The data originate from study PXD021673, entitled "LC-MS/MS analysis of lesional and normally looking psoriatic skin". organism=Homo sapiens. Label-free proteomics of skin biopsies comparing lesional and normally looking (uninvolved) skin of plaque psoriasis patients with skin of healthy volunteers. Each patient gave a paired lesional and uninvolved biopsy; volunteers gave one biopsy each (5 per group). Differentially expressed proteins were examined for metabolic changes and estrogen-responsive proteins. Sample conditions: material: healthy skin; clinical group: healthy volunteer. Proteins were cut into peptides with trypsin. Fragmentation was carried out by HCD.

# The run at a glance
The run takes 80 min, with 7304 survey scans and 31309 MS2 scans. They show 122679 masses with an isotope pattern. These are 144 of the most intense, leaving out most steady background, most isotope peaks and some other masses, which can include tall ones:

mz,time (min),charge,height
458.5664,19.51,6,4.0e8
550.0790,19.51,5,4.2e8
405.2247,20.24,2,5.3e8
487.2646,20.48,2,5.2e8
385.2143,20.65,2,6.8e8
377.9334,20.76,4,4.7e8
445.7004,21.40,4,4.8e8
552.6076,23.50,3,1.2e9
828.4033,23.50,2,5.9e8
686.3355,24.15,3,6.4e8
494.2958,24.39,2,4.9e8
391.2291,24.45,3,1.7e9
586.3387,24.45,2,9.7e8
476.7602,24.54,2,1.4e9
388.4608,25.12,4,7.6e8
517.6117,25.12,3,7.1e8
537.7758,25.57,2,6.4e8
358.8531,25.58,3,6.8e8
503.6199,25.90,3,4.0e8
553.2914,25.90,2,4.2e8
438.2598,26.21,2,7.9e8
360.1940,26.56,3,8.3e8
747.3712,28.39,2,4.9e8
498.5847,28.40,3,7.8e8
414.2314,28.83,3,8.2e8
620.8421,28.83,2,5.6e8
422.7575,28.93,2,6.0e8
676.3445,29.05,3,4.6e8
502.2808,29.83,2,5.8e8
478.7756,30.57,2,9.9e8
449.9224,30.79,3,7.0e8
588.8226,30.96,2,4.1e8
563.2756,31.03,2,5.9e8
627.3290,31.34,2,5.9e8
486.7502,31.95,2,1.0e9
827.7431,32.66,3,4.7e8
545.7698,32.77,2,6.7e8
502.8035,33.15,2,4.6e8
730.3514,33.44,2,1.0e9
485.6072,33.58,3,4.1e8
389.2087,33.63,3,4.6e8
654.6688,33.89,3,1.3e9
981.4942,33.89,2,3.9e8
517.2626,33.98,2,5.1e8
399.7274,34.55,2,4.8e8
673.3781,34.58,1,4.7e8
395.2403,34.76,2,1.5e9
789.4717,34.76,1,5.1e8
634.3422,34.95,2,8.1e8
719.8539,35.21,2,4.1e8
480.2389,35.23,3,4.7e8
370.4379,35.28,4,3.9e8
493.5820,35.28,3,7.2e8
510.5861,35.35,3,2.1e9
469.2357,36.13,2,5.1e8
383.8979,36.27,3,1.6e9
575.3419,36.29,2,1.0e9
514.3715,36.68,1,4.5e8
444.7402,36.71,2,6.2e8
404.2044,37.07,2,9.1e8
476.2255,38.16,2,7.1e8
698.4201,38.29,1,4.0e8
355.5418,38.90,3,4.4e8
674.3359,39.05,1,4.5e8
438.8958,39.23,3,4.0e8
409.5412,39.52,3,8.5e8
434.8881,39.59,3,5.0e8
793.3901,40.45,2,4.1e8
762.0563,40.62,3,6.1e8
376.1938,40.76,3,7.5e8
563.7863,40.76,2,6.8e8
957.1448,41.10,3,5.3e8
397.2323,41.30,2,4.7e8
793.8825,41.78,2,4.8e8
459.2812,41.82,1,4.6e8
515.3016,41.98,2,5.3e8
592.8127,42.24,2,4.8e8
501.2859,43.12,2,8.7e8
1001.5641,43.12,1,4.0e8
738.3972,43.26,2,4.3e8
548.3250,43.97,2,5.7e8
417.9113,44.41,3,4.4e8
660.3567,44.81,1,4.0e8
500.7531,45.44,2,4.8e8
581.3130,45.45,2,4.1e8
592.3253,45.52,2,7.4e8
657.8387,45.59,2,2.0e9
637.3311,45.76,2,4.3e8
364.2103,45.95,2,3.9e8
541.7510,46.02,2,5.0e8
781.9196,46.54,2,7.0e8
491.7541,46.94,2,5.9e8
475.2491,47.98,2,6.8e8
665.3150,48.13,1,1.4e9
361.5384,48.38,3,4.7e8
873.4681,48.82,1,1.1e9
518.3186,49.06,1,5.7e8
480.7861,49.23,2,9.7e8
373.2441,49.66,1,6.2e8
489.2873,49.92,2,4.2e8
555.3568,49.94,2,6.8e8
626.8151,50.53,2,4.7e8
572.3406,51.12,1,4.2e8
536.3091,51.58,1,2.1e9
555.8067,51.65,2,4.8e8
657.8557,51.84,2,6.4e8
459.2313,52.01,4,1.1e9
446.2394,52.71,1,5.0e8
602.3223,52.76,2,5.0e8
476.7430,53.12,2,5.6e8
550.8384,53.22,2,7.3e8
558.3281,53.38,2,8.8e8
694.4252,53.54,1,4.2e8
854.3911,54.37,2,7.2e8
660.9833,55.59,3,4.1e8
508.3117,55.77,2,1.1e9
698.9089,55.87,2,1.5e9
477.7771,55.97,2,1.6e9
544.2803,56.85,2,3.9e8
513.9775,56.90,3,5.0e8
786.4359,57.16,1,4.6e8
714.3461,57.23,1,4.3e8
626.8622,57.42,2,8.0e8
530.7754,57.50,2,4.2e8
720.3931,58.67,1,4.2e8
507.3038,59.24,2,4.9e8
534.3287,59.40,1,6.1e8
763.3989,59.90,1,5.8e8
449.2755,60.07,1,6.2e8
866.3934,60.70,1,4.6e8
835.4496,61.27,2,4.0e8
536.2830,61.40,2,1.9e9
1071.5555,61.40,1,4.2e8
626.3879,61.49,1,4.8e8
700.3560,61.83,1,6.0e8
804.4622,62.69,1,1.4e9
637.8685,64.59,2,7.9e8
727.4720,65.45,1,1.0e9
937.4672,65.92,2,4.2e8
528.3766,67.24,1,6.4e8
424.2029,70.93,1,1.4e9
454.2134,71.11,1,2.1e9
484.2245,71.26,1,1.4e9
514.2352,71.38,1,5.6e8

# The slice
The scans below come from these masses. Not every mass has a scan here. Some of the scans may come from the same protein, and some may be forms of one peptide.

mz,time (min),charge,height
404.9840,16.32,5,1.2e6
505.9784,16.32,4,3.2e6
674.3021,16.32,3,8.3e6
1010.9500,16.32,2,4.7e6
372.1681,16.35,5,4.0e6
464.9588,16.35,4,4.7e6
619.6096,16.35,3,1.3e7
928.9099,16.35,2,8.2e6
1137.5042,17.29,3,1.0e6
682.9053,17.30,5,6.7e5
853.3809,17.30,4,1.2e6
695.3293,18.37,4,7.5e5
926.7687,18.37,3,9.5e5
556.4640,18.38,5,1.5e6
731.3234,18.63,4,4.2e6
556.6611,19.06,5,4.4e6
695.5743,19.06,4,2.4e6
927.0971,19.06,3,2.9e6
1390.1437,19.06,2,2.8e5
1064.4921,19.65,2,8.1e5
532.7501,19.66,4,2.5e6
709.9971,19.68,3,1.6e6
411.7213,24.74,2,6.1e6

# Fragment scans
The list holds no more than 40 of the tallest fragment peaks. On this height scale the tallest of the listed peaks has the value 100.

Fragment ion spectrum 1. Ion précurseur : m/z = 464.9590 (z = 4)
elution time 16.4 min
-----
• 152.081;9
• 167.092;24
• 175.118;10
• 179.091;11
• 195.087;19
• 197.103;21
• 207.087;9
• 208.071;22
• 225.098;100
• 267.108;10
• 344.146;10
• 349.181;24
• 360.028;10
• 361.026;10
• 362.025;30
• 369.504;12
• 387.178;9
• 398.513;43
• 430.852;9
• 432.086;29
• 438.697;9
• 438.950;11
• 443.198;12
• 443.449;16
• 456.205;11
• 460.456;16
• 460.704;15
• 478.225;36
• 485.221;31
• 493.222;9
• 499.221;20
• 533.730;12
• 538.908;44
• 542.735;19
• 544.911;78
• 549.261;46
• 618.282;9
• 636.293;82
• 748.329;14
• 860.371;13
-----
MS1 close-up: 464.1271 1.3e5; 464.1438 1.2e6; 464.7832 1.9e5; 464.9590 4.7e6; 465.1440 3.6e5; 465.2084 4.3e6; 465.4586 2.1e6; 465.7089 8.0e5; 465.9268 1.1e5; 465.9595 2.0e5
Explained peaks:
m/z 175.118: y1
m/z 349.181: y3
m/z 478.225: y4
m/z 549.261: y5
m/z 636.293: y6
m/z 387.178: y7 2+
m/z 456.205: y13 3+
m/z 748.329: y14 2+
m/z 499.221: y14 3+
m/z 544.911: y15 3+
m/z 443.198: y16 4+
m/z 225.098: b2
m/z 542.735: b10 2+
m/z 618.282: y6-H2O
m/z 207.087: b2-H2O
m/z 344.146: b3-H2O
m/z 533.730: b10-H2O 2+
m/z 197.103: a2
m/z 460.456: precursor-H2O 4+
m/z 460.704: precursor-NH3 4+
m/z 167.092: internal-GH-CO
m/z 195.087: internal-GH
m/z 267.108: internal-HE
m/z 443.449: y16 4+ iso1
Leading candidate: SHHEDRAGHGHSAESSR
Probability: 99%

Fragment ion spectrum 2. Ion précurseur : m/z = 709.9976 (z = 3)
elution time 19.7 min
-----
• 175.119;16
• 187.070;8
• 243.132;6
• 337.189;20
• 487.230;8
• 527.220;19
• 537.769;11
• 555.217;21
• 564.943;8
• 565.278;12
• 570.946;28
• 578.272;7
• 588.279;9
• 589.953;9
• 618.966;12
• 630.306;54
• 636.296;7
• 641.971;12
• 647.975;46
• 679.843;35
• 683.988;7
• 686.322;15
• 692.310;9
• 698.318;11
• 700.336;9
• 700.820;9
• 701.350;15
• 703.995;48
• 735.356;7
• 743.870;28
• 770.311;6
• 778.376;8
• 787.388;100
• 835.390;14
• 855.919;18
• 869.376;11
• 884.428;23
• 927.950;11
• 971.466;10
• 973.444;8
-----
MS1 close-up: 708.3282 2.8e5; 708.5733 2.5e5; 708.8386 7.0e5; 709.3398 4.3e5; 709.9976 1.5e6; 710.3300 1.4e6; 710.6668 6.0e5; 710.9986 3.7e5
Explained peaks:
m/z 175.119: y1
m/z 337.189: y6 2+
m/z 537.769: y10 2+
m/z 630.306: y12 2+
m/z 679.843: y13 2+
m/z 743.870: y14 2+
m/z 787.388: y15 2+
m/z 855.919: y16 2+
m/z 884.428: y17 2+
m/z 927.950: y18 2+
m/z 618.966: y18 3+
m/z 971.466: y19 2+
m/z 647.975: y19 3+
m/z 686.322: y20 3+
m/z 187.070: b2
m/z 555.217: b6
m/z 770.311: b8
m/z 869.376: b9
m/z 735.356: y14-NH3 2+
m/z 778.376: y15-H2O 2+
m/z 527.220: a6
m/z 703.995: precursor-H2O 3+
Leading candidate: ADSSGHSQVGQGQSEGPRTSR
Probability: 99%

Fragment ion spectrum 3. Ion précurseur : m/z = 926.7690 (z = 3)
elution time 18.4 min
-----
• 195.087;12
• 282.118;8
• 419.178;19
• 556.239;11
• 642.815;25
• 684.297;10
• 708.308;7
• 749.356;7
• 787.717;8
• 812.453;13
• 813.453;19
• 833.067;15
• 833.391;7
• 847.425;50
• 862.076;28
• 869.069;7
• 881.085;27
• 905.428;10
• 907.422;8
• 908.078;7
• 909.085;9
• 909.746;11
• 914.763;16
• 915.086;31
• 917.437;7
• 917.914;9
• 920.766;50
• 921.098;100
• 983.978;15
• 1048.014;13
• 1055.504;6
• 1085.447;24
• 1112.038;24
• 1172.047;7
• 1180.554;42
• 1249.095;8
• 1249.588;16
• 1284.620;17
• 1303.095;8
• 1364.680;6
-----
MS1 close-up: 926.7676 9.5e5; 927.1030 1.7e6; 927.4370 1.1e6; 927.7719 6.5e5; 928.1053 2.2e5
Explained peaks:
m/z 847.425: y17 2+
m/z 983.978: y20 2+
m/z 1048.014: y21 2+
m/z 1112.038: y22 2+
m/z 1180.554: y23 2+
m/z 1249.095: y24 2+
m/z 833.067: y24 3+
m/z 862.076: y25 3+
m/z 881.085: y26 3+
m/z 195.087: b2
m/z 282.118: b3
m/z 419.178: b4
m/z 556.239: b5
m/z 684.297: b6
m/z 1085.447: b10
m/z 708.308: b13 2+
m/z 905.428: b17 2+
m/z 1172.047: y23-NH3 2+
m/z 920.766: precursor-H2O 3+
m/z 921.098: precursor-NH3 3+
m/z 1249.588: y24 2+ iso1
Leading candidate: HGSHHQQSADSSRHSGIGHGQASSAVR
Probability: 90%

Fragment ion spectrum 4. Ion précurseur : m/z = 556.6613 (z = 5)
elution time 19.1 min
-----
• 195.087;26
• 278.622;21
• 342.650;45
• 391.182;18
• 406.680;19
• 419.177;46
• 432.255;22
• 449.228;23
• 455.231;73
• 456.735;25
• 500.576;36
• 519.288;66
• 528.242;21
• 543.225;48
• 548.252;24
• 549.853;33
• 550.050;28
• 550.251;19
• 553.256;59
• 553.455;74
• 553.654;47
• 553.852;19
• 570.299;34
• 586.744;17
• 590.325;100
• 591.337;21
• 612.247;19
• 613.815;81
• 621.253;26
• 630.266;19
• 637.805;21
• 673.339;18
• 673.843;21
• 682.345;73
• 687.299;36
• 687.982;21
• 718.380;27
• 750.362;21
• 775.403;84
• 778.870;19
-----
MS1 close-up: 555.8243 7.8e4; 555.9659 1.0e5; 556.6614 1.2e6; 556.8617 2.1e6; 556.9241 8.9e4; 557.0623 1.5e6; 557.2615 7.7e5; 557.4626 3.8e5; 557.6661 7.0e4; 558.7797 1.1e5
Explained peaks:
m/z 432.255: y4
m/z 519.288: y5
m/z 590.325: y6
m/z 718.380: y7
m/z 775.403: y8
m/z 456.735: y9 2+
m/z 570.299: y12 2+
m/z 613.815: y13 2+
m/z 682.345: y14 2+
m/z 455.231: y14 3+
m/z 195.087: b2
m/z 419.177: b4
m/z 278.622: b5 2+
m/z 342.650: b6 2+
m/z 406.680: b7 2+
m/z 543.225: b10 2+
m/z 586.744: b11 2+
m/z 630.266: b12 2+
m/z 673.339: y14-H2O 2+
m/z 621.253: b12-H2O 2+
m/z 391.182: a4
m/z 553.256: precursor-NH3 5+
m/z 553.455: precursor-NH3 5+ iso1
m/z 553.654: precursor-NH3 5+ iso2
m/z 553.852: precursor-NH3 5+ iso3
m/z 673.843: y14-H2O 2+ iso1
Leading candidate: HGSHHQQSADSSR(+0.98)HSGIGHGQASSAVR
Probability: 90%

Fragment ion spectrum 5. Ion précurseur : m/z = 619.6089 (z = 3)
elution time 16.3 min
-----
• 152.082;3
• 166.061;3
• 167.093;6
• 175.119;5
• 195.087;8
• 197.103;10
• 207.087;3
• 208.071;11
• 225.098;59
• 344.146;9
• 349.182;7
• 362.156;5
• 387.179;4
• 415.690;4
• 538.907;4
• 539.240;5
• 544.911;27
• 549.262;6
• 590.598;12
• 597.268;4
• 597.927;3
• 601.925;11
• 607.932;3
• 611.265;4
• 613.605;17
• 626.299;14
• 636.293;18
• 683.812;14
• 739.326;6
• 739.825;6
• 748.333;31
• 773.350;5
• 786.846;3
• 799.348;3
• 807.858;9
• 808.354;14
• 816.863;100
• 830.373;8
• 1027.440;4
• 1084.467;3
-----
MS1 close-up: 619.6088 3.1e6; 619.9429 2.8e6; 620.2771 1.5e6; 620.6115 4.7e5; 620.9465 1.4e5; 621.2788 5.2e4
The same neutral mass as scan 1, at another charge and at about the same time. The peaks in common include scan 1's b2, y1, y3, y5, y6, y7 2+, y14 2+ and y15 3+.
Explained peaks:
m/z 175.119: y1
m/z 349.182: y3
m/z 549.262: y5
m/z 636.293: y6
m/z 773.350: y7
m/z 387.179: y7 2+
m/z 830.373: y8
m/z 415.690: y8 2+
m/z 626.299: y12 2+
m/z 683.812: y13 2+
m/z 748.333: y14 2+
m/z 816.863: y15 2+
m/z 544.911: y15 3+
m/z 590.598: y16 3+
m/z 225.098: b2
m/z 362.156: b3
m/z 1027.440: b9
m/z 1084.467: b10
m/z 611.265: b11 2+
m/z 539.240: y11-H2O 2+
m/z 739.326: y14-H2O 2+
m/z 739.825: y14-NH3 2+
m/z 807.858: y15-H2O 2+
m/z 808.354: y15-NH3 2+
m/z 207.087: b2-H2O
m/z 344.146: b3-H2O
m/z 197.103: a2
m/z 613.605: precursor-H2O 3+
m/z 167.093: internal-GH-CO
m/z 195.087: internal-GH
Leading candidate: SHHEDRAGHGHSAESSR
Probability: 99%

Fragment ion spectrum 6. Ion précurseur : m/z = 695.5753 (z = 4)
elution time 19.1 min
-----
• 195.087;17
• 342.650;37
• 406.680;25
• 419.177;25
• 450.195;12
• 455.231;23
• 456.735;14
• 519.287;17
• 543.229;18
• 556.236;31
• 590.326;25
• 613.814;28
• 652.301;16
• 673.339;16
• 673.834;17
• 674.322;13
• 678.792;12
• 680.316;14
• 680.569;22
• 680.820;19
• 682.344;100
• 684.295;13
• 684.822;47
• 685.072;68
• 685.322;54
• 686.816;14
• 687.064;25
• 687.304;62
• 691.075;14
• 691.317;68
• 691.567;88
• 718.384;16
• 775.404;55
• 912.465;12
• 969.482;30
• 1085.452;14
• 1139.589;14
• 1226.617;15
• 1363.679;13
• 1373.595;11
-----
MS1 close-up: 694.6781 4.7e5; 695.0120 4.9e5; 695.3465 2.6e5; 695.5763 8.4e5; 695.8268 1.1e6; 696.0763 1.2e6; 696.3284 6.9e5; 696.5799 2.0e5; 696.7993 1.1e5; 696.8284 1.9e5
The same neutral mass as scan 4, at another charge and at about the same time. The peaks in common include scan 4's y5, y6, y7, y8, y9 2+, y13 2+, y14 2+ and y14 3+.
Explained peaks:
m/z 519.287: y5
m/z 590.326: y6
m/z 718.384: y7
m/z 775.404: y8
m/z 912.465: y9
m/z 456.735: y9 2+
m/z 969.482: y10
m/z 1139.589: y12
m/z 1226.617: y13
m/z 613.814: y13 2+
m/z 1363.679: y14
m/z 682.344: y14 2+
m/z 455.231: y14 3+
m/z 195.087: b2
m/z 419.177: b4
m/z 556.236: b5
m/z 684.295: b6
m/z 342.650: b6 2+
m/z 406.680: b7 2+
m/z 450.195: b8 2+
m/z 1085.452: b10
m/z 543.229: b10 2+
m/z 673.339: y14-H2O 2+
m/z 673.834: y14-NH3 2+
m/z 691.075: precursor-H2O 4+
m/z 691.317: precursor-NH3 4+
m/z 691.567: precursor-NH3 4+ iso1
Leading candidate: HGSHHQQSADSSR(+0.98)HSGIGHGQASSAVR
Probability: 90%

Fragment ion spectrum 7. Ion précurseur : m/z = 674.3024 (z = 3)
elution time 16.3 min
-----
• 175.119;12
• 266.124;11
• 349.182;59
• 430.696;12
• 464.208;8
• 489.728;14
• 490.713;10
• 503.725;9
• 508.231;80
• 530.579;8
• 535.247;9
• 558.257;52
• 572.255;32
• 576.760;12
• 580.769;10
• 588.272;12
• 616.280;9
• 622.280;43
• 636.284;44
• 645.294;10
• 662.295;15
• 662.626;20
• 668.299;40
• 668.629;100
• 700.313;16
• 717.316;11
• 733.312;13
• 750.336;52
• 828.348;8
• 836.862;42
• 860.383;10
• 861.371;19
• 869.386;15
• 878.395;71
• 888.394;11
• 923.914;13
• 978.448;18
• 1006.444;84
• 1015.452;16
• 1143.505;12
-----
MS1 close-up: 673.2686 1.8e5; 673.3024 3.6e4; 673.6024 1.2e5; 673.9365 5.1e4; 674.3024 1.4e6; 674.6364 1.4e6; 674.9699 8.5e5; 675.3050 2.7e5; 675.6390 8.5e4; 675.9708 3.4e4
Explained peaks:
m/z 175.119: y1
m/z 349.182: y3
m/z 464.208: y4
m/z 535.247: y5
m/z 622.280: y6
m/z 750.336: y7
m/z 878.395: y8
m/z 1015.452: y9
m/z 508.231: y9 2+
m/z 576.760: y10 2+
m/z 717.316: y13 2+
m/z 888.394: y16 2+
m/z 923.914: y17 2+
m/z 616.280: y17 3+
m/z 645.294: y18 3+
m/z 588.272: b6
m/z 869.386: b9
m/z 1006.444: b10
m/z 503.725: b10 2+
m/z 1143.505: b11
m/z 572.255: b11 2+
m/z 636.284: b12 2+
m/z 700.313: b13 2+
m/z 836.862: b16 2+
m/z 733.312: y7-NH3
m/z 860.383: y8-H2O
m/z 861.371: y8-NH3
m/z 430.696: y8-H2O 2+
m/z 828.348: b16-NH3 2+
m/z 978.448: a10
m/z 668.299: precursor-H2O 3+
m/z 668.629: precursor-NH3 3+
m/z 266.124: internal-HQ
Leading candidate: SSAGERHGSHHQQSADSSR
Probability: 99%

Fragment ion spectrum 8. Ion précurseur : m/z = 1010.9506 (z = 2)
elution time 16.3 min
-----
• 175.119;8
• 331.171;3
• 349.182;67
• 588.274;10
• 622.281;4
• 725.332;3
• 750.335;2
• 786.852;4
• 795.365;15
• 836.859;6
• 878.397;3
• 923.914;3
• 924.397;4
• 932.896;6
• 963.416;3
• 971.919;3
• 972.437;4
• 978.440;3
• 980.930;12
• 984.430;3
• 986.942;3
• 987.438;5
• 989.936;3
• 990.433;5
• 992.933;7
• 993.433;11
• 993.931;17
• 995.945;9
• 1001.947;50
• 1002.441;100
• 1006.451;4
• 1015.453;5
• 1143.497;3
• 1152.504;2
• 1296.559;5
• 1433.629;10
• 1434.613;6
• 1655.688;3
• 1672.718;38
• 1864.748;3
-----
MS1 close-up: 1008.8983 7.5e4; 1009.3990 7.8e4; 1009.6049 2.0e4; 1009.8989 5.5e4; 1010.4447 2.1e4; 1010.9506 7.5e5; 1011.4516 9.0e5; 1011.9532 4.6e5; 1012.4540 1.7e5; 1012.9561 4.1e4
Same neutral mass as scan 7, in a different charge state and at about the same time. Shared peaks include that scan's b16 2+, y1, y3, y6, y7, y8, y9 and y17 2+.
Explained peaks:
m/z 175.119: y1
m/z 349.182: y3
m/z 622.281: y6
m/z 750.335: y7
m/z 878.397: y8
m/z 1015.453: y9
m/z 1152.504: y10
m/z 1296.559: y12
m/z 1433.629: y13
m/z 795.365: y14 2+
m/z 923.914: y17 2+
m/z 588.274: b6
m/z 725.332: b7
m/z 1006.451: b10
m/z 1143.497: b11
m/z 1672.718: b16
m/z 836.859: b16 2+
m/z 331.171: y3-H2O
m/z 786.852: y14-NH3 2+
m/z 1655.688: b16-NH3
m/z 1001.947: precursor-H2O 2+
m/z 1002.441: precursor-NH3 2+
Leading candidate: SSAGERHGSHHQQSADSSR
Probability: 99%

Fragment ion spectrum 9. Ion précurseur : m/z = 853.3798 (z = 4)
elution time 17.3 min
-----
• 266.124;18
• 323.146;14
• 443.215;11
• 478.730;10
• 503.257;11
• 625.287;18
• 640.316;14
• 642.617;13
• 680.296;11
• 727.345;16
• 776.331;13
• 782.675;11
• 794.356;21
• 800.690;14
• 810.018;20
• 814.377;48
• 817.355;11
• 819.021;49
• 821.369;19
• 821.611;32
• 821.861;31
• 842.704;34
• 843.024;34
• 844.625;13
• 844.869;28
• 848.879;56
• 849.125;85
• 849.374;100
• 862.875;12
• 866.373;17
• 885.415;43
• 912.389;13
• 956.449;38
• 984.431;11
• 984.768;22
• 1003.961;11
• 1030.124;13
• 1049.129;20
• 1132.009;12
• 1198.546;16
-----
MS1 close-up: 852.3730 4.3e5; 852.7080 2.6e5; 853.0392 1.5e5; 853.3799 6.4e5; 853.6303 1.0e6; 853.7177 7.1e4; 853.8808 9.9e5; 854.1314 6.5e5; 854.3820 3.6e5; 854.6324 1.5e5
Explained peaks:
m/z 503.257: y4
m/z 640.316: y5
m/z 727.345: y6
m/z 814.377: y7
m/z 885.415: y8
m/z 443.215: y8 2+
m/z 956.449: y9
m/z 478.730: y9 2+
m/z 1198.546: y12
m/z 912.389: y18 2+
m/z 984.431: y29 3+
m/z 1030.124: y30 3+
m/z 1049.129: y31 3+
m/z 266.124: b3
m/z 323.146: b4
m/z 794.356: b16 2+
m/z 862.875: b17 2+
m/z 680.296: b20 3+
m/z 776.331: b24 3+
m/z 819.021: b25 3+
m/z 842.704: b26 3+
m/z 866.373: b27 3+
m/z 848.879: precursor-H2O 4+
m/z 849.125: precursor-NH3 4+
m/z 849.374: precursor-NH3 4+ iso1
m/z 984.768: y29 3+ iso1
Leading candidate: AGHGHSAESSRQSGTHHAENSSGGQAASSHEQAR
Probability: 90%

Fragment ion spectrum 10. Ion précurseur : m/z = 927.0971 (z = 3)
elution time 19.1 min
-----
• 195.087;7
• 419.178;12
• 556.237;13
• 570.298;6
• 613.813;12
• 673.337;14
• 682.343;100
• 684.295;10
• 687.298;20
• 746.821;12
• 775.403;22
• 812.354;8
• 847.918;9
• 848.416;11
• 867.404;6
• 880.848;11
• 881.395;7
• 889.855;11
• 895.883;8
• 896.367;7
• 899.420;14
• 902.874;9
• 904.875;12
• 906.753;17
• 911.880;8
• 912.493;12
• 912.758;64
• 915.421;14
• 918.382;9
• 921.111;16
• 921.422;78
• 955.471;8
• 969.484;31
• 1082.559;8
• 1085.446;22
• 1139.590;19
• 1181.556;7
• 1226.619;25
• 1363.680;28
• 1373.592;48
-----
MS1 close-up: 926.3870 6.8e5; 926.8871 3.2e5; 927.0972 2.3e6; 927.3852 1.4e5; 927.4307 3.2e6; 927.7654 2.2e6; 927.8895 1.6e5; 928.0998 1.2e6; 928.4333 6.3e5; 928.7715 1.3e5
Explained peaks:
m/z 775.403: y8
m/z 969.484: y10
m/z 1082.559: y11
m/z 1139.590: y12
m/z 570.298: y12 2+
m/z 1226.619: y13
m/z 613.813: y13 2+
m/z 1363.680: y14
m/z 682.343: y14 2+
m/z 847.918: y17 2+
m/z 195.087: b2
m/z 419.178: b4
m/z 556.237: b5
m/z 684.295: b6
m/z 812.354: b7
m/z 1085.446: b10
m/z 673.337: y14-H2O 2+
m/z 921.422: precursor-NH3 3+
m/z 848.416: y17 2+ iso1
Leading candidate: HGSHHQQSADSSR(+0.98)HSGIGHGQASSAVR
Probability: 40%

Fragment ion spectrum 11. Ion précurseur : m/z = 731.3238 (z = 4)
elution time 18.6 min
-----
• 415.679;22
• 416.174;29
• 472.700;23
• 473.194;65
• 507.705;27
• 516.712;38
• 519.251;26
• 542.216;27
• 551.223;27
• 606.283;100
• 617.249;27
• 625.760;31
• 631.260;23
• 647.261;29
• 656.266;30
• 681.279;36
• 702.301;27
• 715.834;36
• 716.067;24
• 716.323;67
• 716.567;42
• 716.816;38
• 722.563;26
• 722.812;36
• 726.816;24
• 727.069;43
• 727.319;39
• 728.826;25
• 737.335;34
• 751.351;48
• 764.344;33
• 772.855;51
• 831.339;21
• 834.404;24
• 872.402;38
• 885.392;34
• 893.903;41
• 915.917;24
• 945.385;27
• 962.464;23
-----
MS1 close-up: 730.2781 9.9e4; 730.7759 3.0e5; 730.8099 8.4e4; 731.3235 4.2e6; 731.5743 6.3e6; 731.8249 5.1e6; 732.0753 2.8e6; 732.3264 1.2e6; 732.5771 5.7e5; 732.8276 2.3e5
Explained peaks:
m/z 519.251: y5
m/z 606.283: y6
m/z 834.404: y8
m/z 962.464: y9
m/z 737.335: y14 2+
m/z 772.855: y15 2+
m/z 893.903: y18 2+
m/z 625.760: b13 2+
m/z 728.826: y14-NH3 2+
m/z 764.344: y15-NH3 2+
m/z 885.392: y18-NH3 2+
m/z 631.260: b6-NH3
m/z 831.339: b8-NH3
m/z 415.679: b8-H2O 2+
m/z 416.174: b8-NH3 2+
m/z 945.385: b9-NH3
m/z 472.700: b9-H2O 2+
m/z 473.194: b9-NH3 2+
m/z 516.712: b10-NH3 2+
m/z 617.249: b13-NH3 2+
m/z 681.279: b14-NH3 2+
m/z 726.816: precursor-H2O 4+
m/z 727.069: precursor-NH3 4+
m/z 727.319: precursor-NH3 4+ iso1
Leading candidate: QSGTHHAENSSGGQAASSHEQAR(+0.98)SSAGER
Probability: 35%
Also possible: QSGTHHAENSSGGQAASSHEQ(+0.98)ARSSAGER [5%]

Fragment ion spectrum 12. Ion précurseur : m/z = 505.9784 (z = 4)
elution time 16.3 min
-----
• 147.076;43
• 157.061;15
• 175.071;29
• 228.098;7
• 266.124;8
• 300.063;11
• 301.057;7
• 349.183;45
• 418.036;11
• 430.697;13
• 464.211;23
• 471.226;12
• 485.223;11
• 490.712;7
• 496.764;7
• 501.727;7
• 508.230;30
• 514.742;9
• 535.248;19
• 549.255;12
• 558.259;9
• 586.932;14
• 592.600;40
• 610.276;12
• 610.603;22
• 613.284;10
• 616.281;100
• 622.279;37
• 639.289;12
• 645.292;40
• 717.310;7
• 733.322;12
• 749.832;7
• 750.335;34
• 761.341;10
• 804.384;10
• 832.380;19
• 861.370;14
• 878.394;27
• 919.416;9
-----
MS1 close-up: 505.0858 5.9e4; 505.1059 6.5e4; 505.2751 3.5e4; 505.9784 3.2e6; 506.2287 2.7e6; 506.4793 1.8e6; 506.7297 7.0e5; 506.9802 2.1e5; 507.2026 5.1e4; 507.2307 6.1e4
Same neutral mass as scan 7, at another charge and at about the same time. Shared peaks include scan 7's y5, y6, y7, y8, y9 2+, y13 2+, y17 3+ and y18 3+.
Explained peaks:
m/z 349.183: y3
m/z 464.211: y4
m/z 535.248: y5
m/z 622.279: y6
m/z 750.335: y7
m/z 878.394: y8
m/z 508.230: y9 2+
m/z 717.310: y13 2+
m/z 592.600: y16 3+
m/z 616.281: y17 3+
m/z 645.292: y18 3+
m/z 175.071: b2
m/z 861.370: y8-NH3
m/z 430.697: y8-H2O 2+
m/z 157.061: b2-H2O
m/z 228.098: b3-H2O
m/z 147.076: a2
m/z 501.727: precursor-NH3 4+
m/z 266.124: internal-HQ
Leading candidate: SSAGERHGSHHQQSADSSR
Probability: 99%

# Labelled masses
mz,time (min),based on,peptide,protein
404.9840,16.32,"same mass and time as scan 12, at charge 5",SSAGERHGSHHQQSADSSR,FLG
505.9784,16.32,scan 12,SSAGERHGSHHQQSADSSR,FLG
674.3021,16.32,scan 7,SSAGERHGSHHQQSADSSR,FLG
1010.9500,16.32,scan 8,SSAGERHGSHHQQSADSSR,FLG
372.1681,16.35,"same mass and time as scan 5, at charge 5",SHHEDRAGHGHSAESSR,FLG
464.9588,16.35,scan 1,SHHEDRAGHGHSAESSR,FLG
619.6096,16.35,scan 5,SHHEDRAGHGHSAESSR,FLG
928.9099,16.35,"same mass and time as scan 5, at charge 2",SHHEDRAGHGHSAESSR,FLG
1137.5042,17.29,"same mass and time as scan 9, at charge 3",AGHGHSAESSRQSGTHHAENSSGGQAASSHEQAR,FLG
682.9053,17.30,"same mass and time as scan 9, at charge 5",AGHGHSAESSRQSGTHHAENSSGGQAASSHEQAR,FLG
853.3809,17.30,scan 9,AGHGHSAESSRQSGTHHAENSSGGQAASSHEQAR,FLG
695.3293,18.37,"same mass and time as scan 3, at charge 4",HGSHHQQSADSSRHSGIGHGQASSAVR,FLG
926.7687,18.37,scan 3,HGSHHQQSADSSRHSGIGHGQASSAVR,FLG
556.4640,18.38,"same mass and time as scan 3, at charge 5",HGSHHQQSADSSRHSGIGHGQASSAVR,FLG
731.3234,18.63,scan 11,QSGTHHAENSSGGQAASSHEQAR(+0.98)SSAGER (only a guess),"FLG, if the peptide is right"
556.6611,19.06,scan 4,HGSHHQQSADSSR(+0.98)HSGIGHGQASSAVR,FLG
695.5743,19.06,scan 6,HGSHHQQSADSSR(+0.98)HSGIGHGQASSAVR,FLG
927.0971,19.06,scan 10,HGSHHQQSADSSR(+0.98)HSGIGHGQASSAVR (only a guess),"FLG, if the peptide is right"
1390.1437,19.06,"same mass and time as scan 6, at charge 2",HGSHHQQSADSSR(+0.98)HSGIGHGQASSAVR,FLG
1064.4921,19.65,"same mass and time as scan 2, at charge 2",ADSSGHSQVGQGQSEGPRTSR,FLG
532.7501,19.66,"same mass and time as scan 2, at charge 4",ADSSGHSQVGQGQSEGPRTSR,FLG
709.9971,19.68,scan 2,ADSSGHSQVGQGQSEGPRTSR,FLG
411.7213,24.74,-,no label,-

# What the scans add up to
- Scans 1, 2, 3, 4, 5, 6, 7, 8, 9 and 12: 5 peptides of Filaggrin (FLG, P20930). These scans cover residues 2284-2356 and 2541-2561 of its 4061 residues. Scans 10 and 11 may belong here too.